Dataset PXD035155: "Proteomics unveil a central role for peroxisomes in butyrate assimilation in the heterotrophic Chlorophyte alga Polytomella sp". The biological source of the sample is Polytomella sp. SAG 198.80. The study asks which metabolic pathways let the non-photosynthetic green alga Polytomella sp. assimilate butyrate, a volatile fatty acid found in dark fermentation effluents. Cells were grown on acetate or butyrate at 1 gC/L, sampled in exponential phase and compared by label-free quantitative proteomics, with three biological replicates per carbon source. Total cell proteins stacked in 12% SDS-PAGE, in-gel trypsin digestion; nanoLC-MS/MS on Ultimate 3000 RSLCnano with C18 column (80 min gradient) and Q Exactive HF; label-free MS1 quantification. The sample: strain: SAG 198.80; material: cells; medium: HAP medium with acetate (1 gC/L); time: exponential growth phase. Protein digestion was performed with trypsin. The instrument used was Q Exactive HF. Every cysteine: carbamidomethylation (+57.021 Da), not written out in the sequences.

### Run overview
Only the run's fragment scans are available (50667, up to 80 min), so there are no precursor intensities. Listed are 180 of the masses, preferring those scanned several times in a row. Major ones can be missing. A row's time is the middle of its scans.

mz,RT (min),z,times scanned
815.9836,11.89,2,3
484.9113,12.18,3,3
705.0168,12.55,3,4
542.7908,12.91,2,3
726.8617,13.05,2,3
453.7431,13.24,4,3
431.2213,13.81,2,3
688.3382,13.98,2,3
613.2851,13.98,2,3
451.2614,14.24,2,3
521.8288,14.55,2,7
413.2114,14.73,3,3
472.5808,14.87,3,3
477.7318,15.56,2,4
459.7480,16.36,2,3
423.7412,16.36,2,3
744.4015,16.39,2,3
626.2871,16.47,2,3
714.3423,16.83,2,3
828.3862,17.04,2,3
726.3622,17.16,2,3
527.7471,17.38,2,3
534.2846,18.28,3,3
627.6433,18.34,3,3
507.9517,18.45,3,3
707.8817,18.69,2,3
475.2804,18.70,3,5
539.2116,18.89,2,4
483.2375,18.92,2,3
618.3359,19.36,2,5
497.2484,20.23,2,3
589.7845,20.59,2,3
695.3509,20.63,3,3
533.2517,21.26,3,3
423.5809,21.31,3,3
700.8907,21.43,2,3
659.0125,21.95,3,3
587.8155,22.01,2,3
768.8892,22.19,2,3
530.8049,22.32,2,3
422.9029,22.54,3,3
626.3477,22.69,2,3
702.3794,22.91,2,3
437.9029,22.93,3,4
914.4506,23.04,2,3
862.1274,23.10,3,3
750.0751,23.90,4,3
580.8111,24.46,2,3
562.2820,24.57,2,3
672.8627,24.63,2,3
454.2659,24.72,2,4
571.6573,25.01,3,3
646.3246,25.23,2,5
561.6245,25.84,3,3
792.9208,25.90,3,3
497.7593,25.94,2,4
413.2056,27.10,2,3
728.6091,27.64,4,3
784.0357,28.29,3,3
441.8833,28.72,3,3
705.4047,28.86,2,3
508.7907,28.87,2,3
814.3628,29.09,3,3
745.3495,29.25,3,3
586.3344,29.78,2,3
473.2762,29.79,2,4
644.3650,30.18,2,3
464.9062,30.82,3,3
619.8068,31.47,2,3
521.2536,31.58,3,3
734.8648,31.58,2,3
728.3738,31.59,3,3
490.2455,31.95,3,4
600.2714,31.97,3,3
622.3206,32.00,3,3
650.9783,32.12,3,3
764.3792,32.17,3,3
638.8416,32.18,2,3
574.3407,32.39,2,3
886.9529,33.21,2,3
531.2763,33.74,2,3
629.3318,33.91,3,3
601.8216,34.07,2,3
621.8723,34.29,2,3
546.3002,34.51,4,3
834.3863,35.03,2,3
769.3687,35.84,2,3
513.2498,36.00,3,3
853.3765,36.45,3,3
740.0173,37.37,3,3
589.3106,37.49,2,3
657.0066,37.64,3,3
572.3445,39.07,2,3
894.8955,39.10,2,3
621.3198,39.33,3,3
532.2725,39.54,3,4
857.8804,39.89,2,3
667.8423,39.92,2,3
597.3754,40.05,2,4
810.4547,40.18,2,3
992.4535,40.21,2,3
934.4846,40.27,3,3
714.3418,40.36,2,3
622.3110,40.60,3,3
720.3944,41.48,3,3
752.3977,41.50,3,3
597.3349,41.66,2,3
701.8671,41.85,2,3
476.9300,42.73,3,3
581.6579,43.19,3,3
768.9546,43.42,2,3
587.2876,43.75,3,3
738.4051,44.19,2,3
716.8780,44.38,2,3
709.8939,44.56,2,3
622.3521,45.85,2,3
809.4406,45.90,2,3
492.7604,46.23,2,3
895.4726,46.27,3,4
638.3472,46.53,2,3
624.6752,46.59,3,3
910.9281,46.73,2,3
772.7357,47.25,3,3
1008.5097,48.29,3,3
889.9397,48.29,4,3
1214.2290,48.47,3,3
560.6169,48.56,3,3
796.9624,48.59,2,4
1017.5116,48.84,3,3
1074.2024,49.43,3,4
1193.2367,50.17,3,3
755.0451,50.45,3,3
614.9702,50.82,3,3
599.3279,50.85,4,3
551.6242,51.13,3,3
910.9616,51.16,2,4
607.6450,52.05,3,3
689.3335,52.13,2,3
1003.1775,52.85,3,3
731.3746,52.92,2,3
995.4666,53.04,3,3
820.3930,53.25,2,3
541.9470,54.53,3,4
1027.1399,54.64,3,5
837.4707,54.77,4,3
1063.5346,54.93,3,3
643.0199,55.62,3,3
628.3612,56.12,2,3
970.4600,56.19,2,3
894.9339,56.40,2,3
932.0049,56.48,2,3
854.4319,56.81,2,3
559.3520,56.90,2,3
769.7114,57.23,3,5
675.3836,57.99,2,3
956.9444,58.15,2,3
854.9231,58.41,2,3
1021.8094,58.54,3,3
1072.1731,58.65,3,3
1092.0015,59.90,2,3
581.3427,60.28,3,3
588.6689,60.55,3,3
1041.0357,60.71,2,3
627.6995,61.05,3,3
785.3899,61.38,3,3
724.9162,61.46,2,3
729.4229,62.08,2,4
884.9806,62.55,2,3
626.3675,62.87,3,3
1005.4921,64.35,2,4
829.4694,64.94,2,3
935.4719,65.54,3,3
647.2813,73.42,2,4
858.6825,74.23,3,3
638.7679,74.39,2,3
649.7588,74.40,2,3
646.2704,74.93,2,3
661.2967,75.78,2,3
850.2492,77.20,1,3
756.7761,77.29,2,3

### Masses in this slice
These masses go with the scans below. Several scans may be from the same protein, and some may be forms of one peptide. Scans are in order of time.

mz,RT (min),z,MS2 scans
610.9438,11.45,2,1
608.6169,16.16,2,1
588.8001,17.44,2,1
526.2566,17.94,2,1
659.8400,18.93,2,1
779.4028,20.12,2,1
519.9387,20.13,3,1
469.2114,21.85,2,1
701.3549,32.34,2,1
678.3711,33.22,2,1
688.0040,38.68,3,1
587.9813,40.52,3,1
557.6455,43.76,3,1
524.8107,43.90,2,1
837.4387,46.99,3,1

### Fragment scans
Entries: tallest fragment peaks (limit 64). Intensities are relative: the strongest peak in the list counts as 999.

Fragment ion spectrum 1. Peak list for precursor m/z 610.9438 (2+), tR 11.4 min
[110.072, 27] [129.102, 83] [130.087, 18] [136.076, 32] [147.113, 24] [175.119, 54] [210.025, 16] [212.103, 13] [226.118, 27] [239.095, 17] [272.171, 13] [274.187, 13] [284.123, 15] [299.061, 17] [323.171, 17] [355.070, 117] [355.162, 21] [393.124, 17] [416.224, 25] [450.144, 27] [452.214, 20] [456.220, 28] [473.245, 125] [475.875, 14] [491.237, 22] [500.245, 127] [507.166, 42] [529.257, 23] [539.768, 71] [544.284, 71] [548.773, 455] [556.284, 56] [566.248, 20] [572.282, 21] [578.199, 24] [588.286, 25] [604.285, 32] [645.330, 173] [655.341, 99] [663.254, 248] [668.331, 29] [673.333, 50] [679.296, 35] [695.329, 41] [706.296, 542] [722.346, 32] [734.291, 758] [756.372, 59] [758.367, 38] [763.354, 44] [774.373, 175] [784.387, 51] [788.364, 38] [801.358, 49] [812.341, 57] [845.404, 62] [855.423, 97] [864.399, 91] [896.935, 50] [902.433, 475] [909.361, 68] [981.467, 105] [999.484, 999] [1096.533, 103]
Proposed sequence: unassigned
Several fragments fit a peptide of similar m/z: MYQGGAGAPPGAETAGPGSR (3+, m/z 611.28): y1 at 175.119 | y4 at 416.224 | y5 at 473.245 | y6 at 544.284 | y7 at 645.330 | y8 at 774.373 | y10 at 902.433 | y11 at 999.484 | y12 at 1096.533

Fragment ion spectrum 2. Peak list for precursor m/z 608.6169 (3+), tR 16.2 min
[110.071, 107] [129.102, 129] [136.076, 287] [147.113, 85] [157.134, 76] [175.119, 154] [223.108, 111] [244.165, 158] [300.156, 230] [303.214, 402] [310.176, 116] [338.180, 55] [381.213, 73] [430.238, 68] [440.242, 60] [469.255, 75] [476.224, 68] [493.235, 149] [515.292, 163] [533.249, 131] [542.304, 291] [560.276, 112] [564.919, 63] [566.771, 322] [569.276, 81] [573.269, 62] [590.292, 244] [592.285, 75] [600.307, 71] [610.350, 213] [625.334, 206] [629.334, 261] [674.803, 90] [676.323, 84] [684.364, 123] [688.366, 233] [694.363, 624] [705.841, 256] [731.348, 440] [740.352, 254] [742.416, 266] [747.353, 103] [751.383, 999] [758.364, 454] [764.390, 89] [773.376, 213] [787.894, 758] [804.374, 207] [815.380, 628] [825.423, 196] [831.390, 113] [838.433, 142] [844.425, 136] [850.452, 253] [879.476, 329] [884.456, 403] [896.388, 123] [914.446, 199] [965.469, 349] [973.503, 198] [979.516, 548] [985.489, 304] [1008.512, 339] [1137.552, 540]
Proposed sequence: YSYCIEEHLNPDKR, firm
From: Acyltransferase (PPAR00522_LOCUS7113, A0A7S0YBA9, Polytomella parva)
Peak assignments: imm. H at 110.071 | imm. Y at 136.076 | y1 at 175.119 | a2 at 223.108 | y2 at 303.214 | y7^2 at 440.242 | y4 at 515.292 | y9-H2O^2 at 560.276 | y9^2 at 569.276 | y5 at 629.334 | y11^2 at 705.841 | y6 at 742.416 | y7 at 879.476 | y8 at 1008.512 | y9 at 1137.552

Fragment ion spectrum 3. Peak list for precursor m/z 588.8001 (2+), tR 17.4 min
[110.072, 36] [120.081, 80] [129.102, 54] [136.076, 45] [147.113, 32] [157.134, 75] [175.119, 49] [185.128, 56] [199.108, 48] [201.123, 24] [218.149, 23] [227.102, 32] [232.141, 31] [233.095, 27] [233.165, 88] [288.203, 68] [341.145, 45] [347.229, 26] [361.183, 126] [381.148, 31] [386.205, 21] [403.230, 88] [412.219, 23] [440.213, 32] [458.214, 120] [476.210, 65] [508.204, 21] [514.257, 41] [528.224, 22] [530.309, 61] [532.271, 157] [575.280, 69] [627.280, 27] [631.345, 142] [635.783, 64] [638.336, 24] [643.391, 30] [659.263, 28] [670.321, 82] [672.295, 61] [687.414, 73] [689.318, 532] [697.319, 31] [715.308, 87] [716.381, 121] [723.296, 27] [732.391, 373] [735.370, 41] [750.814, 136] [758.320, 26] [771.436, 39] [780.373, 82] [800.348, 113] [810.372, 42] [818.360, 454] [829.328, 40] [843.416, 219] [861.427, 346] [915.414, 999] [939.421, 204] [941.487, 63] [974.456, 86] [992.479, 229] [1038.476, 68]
Proposed sequence: ALMETVEANAK, firm
From: Proteasome subunit alpha type (PPAR00522_LOCUS1195, A0A7S0Y9V0, Polytomella parva)
Peak assignments: y1-H2O at 129.102 | y1 at 147.113 | a2 at 157.134 | b2 at 185.128 | y2-NH3 at 201.123 | y2 at 218.149 | y4-NH3 at 386.205 | y4 at 403.230 | y5-H2O at 514.257 | y5 at 532.271 | y6 at 631.345 | y7 at 732.391 | y8-H2O at 843.416 | y8 at 861.427 | y9-H2O at 974.456 | y9 at 992.479

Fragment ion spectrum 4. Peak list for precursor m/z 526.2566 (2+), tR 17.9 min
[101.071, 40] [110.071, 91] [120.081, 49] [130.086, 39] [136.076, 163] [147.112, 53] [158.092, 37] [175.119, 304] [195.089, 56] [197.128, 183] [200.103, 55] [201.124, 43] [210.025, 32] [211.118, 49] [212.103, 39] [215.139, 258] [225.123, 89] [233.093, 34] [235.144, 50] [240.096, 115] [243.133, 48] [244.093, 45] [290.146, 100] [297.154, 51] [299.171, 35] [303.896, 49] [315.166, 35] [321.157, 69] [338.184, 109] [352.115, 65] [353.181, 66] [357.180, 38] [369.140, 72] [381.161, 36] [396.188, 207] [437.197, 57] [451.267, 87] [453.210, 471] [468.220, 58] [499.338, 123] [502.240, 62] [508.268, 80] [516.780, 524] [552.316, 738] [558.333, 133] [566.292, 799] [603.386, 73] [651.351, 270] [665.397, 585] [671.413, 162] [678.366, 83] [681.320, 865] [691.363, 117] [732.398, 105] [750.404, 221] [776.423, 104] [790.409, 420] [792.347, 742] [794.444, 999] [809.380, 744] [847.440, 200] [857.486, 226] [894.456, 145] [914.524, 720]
Proposed sequence: ELQDLYDR, firm
From: Acyltransferase (PPAR00522_LOCUS7113, A0A7S0YBA9, Polytomella parva)
Peak assignments: imm. Q at 101.071 | imm. Y at 136.076 | y1-NH3 at 158.092 | y1 at 175.119 | a2 at 215.139 | b2-H2O at 225.123 | b2 at 243.133 | y2 at 290.146 | b3-H2O at 353.181 | int(LQD) at 357.180 | y6-H2O^2 at 396.188 | y3 at 453.210 | y4 at 566.292 | y5 at 681.320 | y6-NH3 at 792.347 | y6 at 809.380

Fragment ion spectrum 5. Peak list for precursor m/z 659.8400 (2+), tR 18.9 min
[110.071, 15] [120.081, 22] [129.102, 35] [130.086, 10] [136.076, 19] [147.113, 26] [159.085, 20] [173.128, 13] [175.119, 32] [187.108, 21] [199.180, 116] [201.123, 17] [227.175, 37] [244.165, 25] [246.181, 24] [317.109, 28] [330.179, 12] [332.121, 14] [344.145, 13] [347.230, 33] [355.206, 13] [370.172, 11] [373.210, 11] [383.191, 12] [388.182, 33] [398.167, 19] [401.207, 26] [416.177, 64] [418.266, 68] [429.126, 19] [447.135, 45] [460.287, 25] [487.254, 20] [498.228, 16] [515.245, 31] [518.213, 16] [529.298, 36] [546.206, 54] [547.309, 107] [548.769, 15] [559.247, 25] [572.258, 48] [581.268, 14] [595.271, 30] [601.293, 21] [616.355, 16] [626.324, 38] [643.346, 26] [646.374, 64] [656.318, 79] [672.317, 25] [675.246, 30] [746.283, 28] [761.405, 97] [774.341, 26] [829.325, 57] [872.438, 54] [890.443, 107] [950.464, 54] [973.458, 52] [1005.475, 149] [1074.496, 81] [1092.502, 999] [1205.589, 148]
Proposed sequence: ILSDEDVEATVK, firm
From: Proteasome subunit alpha type (PPAR00522_LOCUS1195, A0A7S0Y9V0, Polytomella parva)
Peak assignments: y1-H2O at 129.102 | y1-NH3 at 130.086 | y1 at 147.113 | int(LS-CO) at 173.128 | a2 at 199.180 | int(LS) at 201.123 | b2 at 227.175 | y2 at 246.181 | int(EDV) at 344.145 | y3 at 347.230 | y4 at 418.266 | int(SDED) at 447.135 | y5-H2O at 529.298 | y5 at 547.309 | y6 at 646.374 | y7 at 761.405 | y8-H2O at 872.438 | y8 at 890.443 | y9 at 1005.475 | y10-H2O at 1074.496 | y10 at 1092.502 | y11 at 1205.589

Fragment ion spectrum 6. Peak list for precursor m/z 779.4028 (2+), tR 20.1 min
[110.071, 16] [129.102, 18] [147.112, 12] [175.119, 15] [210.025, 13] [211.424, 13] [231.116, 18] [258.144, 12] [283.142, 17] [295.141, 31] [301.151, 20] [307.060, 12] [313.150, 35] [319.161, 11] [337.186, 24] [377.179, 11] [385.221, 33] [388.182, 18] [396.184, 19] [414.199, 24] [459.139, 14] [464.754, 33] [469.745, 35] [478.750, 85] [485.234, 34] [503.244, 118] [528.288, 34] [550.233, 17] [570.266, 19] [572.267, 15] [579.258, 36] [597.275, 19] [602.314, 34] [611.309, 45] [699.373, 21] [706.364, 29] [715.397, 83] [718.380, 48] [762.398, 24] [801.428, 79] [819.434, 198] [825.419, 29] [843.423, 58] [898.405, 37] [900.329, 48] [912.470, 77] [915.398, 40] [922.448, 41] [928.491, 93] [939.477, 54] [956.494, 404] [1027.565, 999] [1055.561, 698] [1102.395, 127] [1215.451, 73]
Proposed sequence: RLDGYLTHVPSQTA, good
From: CTP synthase (PPAR00522_LOCUS21650, A0A7S0VQB1, Polytomella parva)
Peak assignments: imm. H at 110.071 | int(PSQ-H2O) at 295.141 | y3-H2O at 301.151 | int(PSQ) at 313.150 | y3 at 319.161 | b3 at 385.221 | y4-H2O at 388.182 | int(PSQT) at 414.199 | b8-H2O^2 at 469.745 | b8^2 at 478.750 | y5-H2O at 485.234 | y5 at 503.244 | b9^2 at 528.288 | y6 at 602.314 | b6 at 718.380 | b7-H2O at 801.428 | b7 at 819.434 | b8 at 956.494 | a9 at 1027.565 | b9 at 1055.561

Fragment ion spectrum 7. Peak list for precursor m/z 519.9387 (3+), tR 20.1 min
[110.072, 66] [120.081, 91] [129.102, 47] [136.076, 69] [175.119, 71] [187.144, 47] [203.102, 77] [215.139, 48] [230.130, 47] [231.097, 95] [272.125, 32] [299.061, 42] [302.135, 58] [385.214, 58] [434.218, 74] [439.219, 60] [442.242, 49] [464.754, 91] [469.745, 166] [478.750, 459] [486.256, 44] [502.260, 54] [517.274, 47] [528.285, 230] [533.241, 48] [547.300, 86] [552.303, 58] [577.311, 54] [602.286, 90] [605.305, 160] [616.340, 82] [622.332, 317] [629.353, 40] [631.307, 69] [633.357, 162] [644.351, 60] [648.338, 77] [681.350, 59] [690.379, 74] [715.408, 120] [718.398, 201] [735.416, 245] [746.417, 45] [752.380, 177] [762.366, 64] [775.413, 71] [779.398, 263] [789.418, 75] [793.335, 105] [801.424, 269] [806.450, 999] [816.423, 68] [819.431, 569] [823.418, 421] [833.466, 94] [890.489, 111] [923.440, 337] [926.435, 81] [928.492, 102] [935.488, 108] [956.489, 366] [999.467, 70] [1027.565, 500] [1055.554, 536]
Same neutral mass as scan 6, at another charge and at about the same time. The peaks in common include that scan's b3, b7, b8, b8^2, b9 and b9^2.
Proposed sequence: RLDGYLTHVPSQTA, firm
From: CTP synthase (PPAR00522_LOCUS21650, A0A7S0VQB1, Polytomella parva)
Peak assignments: imm. H at 110.072 | imm. Y at 136.076 | y3-NH3 at 302.135 | b3 at 385.214 | b4 at 442.242 | b8-H2O^2 at 469.745 | b8^2 at 478.750 | b9^2 at 528.285 | a5 at 577.311 | b5 at 605.305 | b6 at 718.398 | b7-H2O at 801.424 | b7 at 819.431 | y9-H2O at 935.488 | b8 at 956.489 | a9 at 1027.565 | b9 at 1055.554

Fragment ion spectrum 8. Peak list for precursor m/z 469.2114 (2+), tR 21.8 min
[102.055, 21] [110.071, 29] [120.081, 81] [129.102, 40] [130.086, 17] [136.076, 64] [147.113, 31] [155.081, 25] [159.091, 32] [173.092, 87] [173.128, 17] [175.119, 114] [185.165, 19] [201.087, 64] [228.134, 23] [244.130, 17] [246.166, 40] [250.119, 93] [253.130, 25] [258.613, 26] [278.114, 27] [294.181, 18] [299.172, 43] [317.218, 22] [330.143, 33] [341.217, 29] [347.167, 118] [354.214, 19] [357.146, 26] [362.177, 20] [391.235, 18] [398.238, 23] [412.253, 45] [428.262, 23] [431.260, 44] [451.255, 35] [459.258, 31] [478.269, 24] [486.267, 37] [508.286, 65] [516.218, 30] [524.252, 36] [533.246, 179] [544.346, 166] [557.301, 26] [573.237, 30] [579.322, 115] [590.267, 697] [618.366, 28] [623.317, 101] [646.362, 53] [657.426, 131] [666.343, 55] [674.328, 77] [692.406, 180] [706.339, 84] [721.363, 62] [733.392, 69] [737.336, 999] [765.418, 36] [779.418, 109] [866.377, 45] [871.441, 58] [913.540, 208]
Proposed sequence: AEFGWGDR, firm
From: Acyltransferase (PPAR00522_LOCUS7113, A0A7S0YBA9, Polytomella parva)
Peak assignments: imm. E at 102.055 | imm. F at 120.081 | imm. W at 159.091 | a2 at 173.092 | y1 at 175.119 | b2 at 201.087 | y4-NH3^2 at 258.613 | b3-H2O at 330.143 | y3 at 347.167 | y4-NH3 at 516.218 | y4 at 533.246 | y5 at 590.267 | y6 at 737.336 | y7 at 866.377

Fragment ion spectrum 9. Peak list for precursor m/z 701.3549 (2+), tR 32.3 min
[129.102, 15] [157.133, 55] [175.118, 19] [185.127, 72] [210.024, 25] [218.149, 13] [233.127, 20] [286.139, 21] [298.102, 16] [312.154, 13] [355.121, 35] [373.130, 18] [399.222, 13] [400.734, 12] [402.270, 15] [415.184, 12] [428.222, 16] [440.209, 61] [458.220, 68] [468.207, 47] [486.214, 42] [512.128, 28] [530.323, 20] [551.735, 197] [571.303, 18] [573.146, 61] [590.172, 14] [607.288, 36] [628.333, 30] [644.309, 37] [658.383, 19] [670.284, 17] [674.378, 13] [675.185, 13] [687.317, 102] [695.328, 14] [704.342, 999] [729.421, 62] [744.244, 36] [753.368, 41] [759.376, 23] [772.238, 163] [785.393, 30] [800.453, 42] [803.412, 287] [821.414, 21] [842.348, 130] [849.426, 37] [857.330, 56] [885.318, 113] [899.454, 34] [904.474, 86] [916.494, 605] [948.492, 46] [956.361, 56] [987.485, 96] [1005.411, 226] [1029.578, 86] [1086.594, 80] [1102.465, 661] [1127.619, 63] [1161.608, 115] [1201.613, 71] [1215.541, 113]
Proposed sequence: EADGILVPGGFGNR, firm
From: CTP synthase (PPAR00522_LOCUS21650, A0A7S0VQB1, Polytomella parva)
Peak assignments: y1 at 175.118 | int(DGI) at 286.139 | b3-H2O at 298.102 | b4-H2O at 355.121 | b4 at 373.130 | int(DGIL) at 399.222 | a5 at 458.220 | b5-H2O at 468.207 | b5 at 486.214 | y6 at 607.288 | y7-NH3 at 687.317 | y7 at 704.342 | y8 at 803.412 | y9-NH3 at 899.454 | y9 at 916.494 | y10 at 1029.578 | y11 at 1086.594 | y12 at 1201.613

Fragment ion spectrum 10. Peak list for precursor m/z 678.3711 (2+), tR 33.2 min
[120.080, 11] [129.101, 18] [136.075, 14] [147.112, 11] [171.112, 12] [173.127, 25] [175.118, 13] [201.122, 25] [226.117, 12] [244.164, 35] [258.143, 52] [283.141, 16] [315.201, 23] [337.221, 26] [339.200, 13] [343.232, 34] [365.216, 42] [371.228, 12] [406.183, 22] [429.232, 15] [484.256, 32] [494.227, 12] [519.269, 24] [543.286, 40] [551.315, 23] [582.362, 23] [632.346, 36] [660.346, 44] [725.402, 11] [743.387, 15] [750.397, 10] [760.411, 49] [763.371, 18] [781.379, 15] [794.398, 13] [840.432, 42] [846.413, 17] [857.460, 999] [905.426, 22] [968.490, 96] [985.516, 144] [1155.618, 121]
Proposed sequence: SLGLQPQLLACR, firm
From: CTP synthase (PPAR00522_LOCUS21650, A0A7S0VQB1, Polytomella parva)
Peak assignments: int(LG) at 171.112 | a2 at 173.127 | y1 at 175.118 | b2 at 201.122 | int(QP) at 226.117 | b3 at 258.143 | int(LQP) at 339.200 | a4 at 343.232 | b4 at 371.228 | y3 at 406.183 | y7^2 at 429.232 | y4 at 519.269 | y5 at 632.346 | y6-NH3 at 743.387 | y6 at 760.411 | y7-NH3 at 840.432 | y7 at 857.460 | y8-NH3 at 968.490 | y8 at 985.516 | y10 at 1155.618

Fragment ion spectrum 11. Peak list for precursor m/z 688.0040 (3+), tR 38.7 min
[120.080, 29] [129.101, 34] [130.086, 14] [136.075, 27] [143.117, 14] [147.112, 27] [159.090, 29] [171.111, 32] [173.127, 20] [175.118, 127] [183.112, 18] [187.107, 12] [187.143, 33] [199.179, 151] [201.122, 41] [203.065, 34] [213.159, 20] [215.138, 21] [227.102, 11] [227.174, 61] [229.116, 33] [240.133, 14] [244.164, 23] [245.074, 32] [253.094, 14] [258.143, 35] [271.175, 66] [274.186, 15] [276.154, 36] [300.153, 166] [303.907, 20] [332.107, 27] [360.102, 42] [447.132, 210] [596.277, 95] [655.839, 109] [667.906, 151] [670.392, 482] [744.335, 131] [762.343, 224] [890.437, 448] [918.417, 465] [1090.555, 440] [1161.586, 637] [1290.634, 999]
Against scan 5, the neutral mass is about 743.32 Da heavier. Shared peaks include scan 5's b2 and y1. Shifted by that mass: that scan's y3 to 1090.555 (y9 here), y4 to 1161.586 (y10 here), y5 to 1290.634 (y11 here).
Proposed sequence: ILSDEDVEATVKEVEEEK, good
From: Proteasome subunit alpha type (PPAR00522_LOCUS1195, A0A7S0Y9V0, Polytomella parva)
Peak assignments: y1-H2O at 129.101 | y1-NH3 at 130.086 | y1 at 147.112 | int(LS-CO) at 173.127 | int(LS-H2O) at 183.112 | a2 at 199.179 | int(LS) at 201.122 | int(SD) at 203.065 | b2 at 227.174 | int(VE) at 229.116 | int(DE) at 245.074 | y2-H2O at 258.143 | y2 at 276.154 | int(VEA) at 300.153 | int(SDE) at 332.107 | int(DED) at 360.102 | int(SDED) at 447.132 | y6-H2O at 744.335 | y6 at 762.343 | y7 at 890.437 | y16^2 at 918.417 | y9 at 1090.555 | y10 at 1161.586 | y11 at 1290.634

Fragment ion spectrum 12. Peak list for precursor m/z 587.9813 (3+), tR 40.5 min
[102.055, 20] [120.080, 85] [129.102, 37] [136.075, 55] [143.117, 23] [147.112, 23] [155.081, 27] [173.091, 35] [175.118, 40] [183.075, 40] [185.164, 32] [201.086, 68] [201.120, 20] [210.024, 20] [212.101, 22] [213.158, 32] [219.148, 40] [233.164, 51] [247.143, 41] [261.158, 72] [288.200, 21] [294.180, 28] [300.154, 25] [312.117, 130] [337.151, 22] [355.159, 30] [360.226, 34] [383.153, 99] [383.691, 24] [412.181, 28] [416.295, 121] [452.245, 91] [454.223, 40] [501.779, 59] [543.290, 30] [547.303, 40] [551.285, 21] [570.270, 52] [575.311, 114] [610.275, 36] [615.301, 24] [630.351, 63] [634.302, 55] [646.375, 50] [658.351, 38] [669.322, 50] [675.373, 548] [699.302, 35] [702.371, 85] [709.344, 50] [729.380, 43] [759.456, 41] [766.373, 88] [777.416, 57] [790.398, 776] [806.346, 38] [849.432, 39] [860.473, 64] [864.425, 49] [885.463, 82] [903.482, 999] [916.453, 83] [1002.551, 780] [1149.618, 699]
Proposed sequence: EAEAVIFVIDSGDKIR, firm
From: ADP-ribosylation factor-like protein 6 (PPAR00522_LOCUS1552, A0A6U0TTM1, Polytomella parva)
Peak assignments: a1 at 102.055 | imm. F at 120.080 | a2 at 173.091 | y1 at 175.118 | b2-H2O at 183.075 | int(VI-CO) at 185.164 | b2 at 201.086 | int(VI) at 213.158 | int(FV-CO) at 219.148 | int(IF-CO) at 233.164 | int(FV) at 247.143 | int(IF) at 261.158 | y2 at 288.200 | int(EAV) at 300.154 | b3-H2O at 312.117 | int(VIF) at 360.226 | b4-H2O at 383.153 | y3 at 416.295 | y8^2 at 452.245 | y9^2 at 501.779 | y10^2 at 575.311 | y6-NH3 at 658.351 | y6 at 675.373 | y7 at 790.398 | y8 at 903.482 | y9 at 1002.551 | y10 at 1149.618

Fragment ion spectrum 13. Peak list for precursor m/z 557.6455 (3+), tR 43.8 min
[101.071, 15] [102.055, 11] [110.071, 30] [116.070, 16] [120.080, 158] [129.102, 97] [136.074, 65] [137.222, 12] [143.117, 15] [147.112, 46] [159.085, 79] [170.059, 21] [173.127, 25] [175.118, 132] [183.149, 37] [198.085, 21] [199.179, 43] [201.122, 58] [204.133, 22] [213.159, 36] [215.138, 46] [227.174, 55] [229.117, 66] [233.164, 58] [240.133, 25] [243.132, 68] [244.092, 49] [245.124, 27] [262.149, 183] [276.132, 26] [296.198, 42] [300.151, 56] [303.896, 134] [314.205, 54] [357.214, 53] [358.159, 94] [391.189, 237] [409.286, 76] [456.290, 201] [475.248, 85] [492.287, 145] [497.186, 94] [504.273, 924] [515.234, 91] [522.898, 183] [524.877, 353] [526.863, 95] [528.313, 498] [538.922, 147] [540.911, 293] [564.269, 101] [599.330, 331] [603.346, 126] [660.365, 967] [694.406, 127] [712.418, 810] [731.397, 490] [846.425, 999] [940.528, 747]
Proposed sequence: KLDLELIDAGVLESR, firm
From: CTP synthase (PPAR00522_LOCUS21650, A0A7S0VQB1, Polytomella parva)
Peak assignments: imm. E at 102.055 | y1 at 175.118 | int(LI-CO) at 199.179 | int(LD-CO) at 201.122 | int(VL) at 213.159 | int(LE-CO) at 215.138 | int(LI) at 227.174 | int(LD) at 229.117 | int(LE) at 243.132 | int(DAG) at 244.092 | y2-NH3 at 245.124 | y2 at 262.149 | int(IDA) at 300.151 | b3 at 357.214 | int(DLE) at 358.159 | y3 at 391.189 | y4 at 504.273 | b5 at 599.330 | y5 at 603.346 | y6 at 660.365 | b6-H2O at 694.406 | b6 at 712.418 | y7 at 731.397 | y8 at 846.425 | b8 at 940.528

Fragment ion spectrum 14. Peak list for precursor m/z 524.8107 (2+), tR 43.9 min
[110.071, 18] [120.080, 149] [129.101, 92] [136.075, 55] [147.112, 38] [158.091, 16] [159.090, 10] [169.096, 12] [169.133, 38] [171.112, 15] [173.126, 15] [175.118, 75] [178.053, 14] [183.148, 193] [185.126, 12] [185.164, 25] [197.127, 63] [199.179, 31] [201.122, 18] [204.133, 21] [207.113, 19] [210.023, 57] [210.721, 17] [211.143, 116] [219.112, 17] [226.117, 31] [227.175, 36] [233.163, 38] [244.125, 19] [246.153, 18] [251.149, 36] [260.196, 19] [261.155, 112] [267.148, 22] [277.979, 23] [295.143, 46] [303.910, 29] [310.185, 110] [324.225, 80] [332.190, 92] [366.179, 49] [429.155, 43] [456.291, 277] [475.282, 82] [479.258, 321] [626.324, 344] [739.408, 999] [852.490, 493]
Proposed sequence: VPILFFANK, firm
From: ADP-ribosylation factor-like protein 6 (PPAR00522_LOCUS1552, A0A6U0TTM1, Polytomella parva)
Peak assignments: imm. F at 120.080 | y1-H2O at 129.101 | y1 at 147.112 | a2 at 169.133 | int(PI-CO) at 183.148 | b2 at 197.127 | int(IL-CO) at 199.179 | int(PI) at 211.143 | int(FA) at 219.112 | int(IL) at 227.175 | y2-NH3 at 244.125 | y2 at 261.155 | int(FF-CO) at 267.148 | int(FF) at 295.143 | int(PIL) at 324.225 | y3 at 332.190 | int(FFA) at 366.179 | y4 at 479.258 | y5 at 626.324 | y6 at 739.408 | y7 at 852.490

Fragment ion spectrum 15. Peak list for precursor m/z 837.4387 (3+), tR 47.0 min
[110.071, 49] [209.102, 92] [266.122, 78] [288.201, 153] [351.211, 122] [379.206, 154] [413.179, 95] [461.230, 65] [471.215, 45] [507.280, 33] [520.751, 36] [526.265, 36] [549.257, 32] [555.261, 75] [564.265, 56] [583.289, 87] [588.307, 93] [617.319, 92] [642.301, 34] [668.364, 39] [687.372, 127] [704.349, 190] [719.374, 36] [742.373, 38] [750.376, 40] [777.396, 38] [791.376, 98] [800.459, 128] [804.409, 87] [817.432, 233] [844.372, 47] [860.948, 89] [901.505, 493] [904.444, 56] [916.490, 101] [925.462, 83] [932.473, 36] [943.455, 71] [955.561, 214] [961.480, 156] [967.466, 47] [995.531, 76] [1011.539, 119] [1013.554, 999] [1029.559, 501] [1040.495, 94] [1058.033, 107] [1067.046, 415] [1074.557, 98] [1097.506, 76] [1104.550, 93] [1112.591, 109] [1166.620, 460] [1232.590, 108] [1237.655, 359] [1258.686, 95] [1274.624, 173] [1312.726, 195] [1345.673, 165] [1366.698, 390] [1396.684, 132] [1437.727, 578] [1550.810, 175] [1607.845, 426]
Proposed sequence: VGPSNFCVVHVSLVPVISGVGEQK via the M+2 peak, good
From: CTP synthase (PPAR00522_LOCUS21650, A0A7S0VQB1, Polytomella parva)
Peak assignments: imm. H at 110.071 | y4 at 461.230 | y10^2 at 507.280 | b10^2 at 549.257 | y6 at 617.319 | b12^2 at 642.301 | y7 at 704.349 | y8 at 817.432 | y10-H2O at 995.531 | y10 at 1013.554 | b10 at 1097.506 | y13 at 1312.726 | b13 at 1396.684

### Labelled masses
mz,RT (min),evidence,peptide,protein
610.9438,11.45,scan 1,not assigned,-
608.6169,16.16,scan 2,YSYCIEEHLNPDKR,Acyltransferase (A0A7S0YBA9)
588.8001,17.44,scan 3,ALMETVEANAK,Proteasome subunit alpha type (A0A7S0Y9V0)
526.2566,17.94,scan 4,ELQDLYDR,Acyltransferase (A0A7S0YBA9)
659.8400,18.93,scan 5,ILSDEDVEATVK,Proteasome subunit alpha type (A0A7S0Y9V0)
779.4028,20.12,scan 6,RLDGYLTHVPSQTA,CTP synthase (A0A7S0VQB1)
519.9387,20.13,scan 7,RLDGYLTHVPSQTA,CTP synthase (A0A7S0VQB1)
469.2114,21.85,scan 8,AEFGWGDR,Acyltransferase (A0A7S0YBA9)
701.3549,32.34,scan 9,EADGILVPGGFGNR,CTP synthase (A0A7S0VQB1)
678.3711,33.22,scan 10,SLGLQPQLLACR,CTP synthase (A0A7S0VQB1)
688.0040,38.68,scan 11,ILSDEDVEATVKEVEEEK,Proteasome subunit alpha type (A0A7S0Y9V0)
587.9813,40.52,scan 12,EAEAVIFVIDSGDKIR,ADP-ribosylation factor-like protein 6 (A0A6U0TTM1)
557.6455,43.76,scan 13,KLDLELIDAGVLESR,CTP synthase (A0A7S0VQB1)
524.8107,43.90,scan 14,VPILFFANK,ADP-ribosylation factor-like protein 6 (A0A6U0TTM1)
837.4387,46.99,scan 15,VGPSNFCVVHVSLVPVISGVGEQK via the M+2 peak,CTP synthase (A0A7S0VQB1)

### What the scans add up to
- Scans 2, 4 and 8: 3 peptides of Acyltransferase (PPAR00522_LOCUS7113, A0A7S0YBA9, Polytomella parva). These scans cover residues 100-113, 305-312 and 315-322 of its 327 residues.
- Scans 3, 5 and 11: 3 peptides of Proteasome subunit alpha type (PPAR00522_LOCUS1195, A0A7S0Y9V0, Polytomella parva). These scans cover residues 193-203 and 217-234 of its 249 residues.
- Scans 6, 7, 9, 10, 13 and 15: 5 peptides of CTP synthase (PPAR00522_LOCUS21650, A0A7S0VQB1, Polytomella parva). These scans cover residues 170-193, 206-217, 331-345, 361-374 and 552-565 of its 565 residues.
- Scans 12 and 14: 2 peptides of ADP-ribosylation factor-like protein 6 (PPAR00522_LOCUS1552, A0A6U0TTM1, Polytomella parva). These scans cover residues 86-101 and 121-129 of its 181 residues.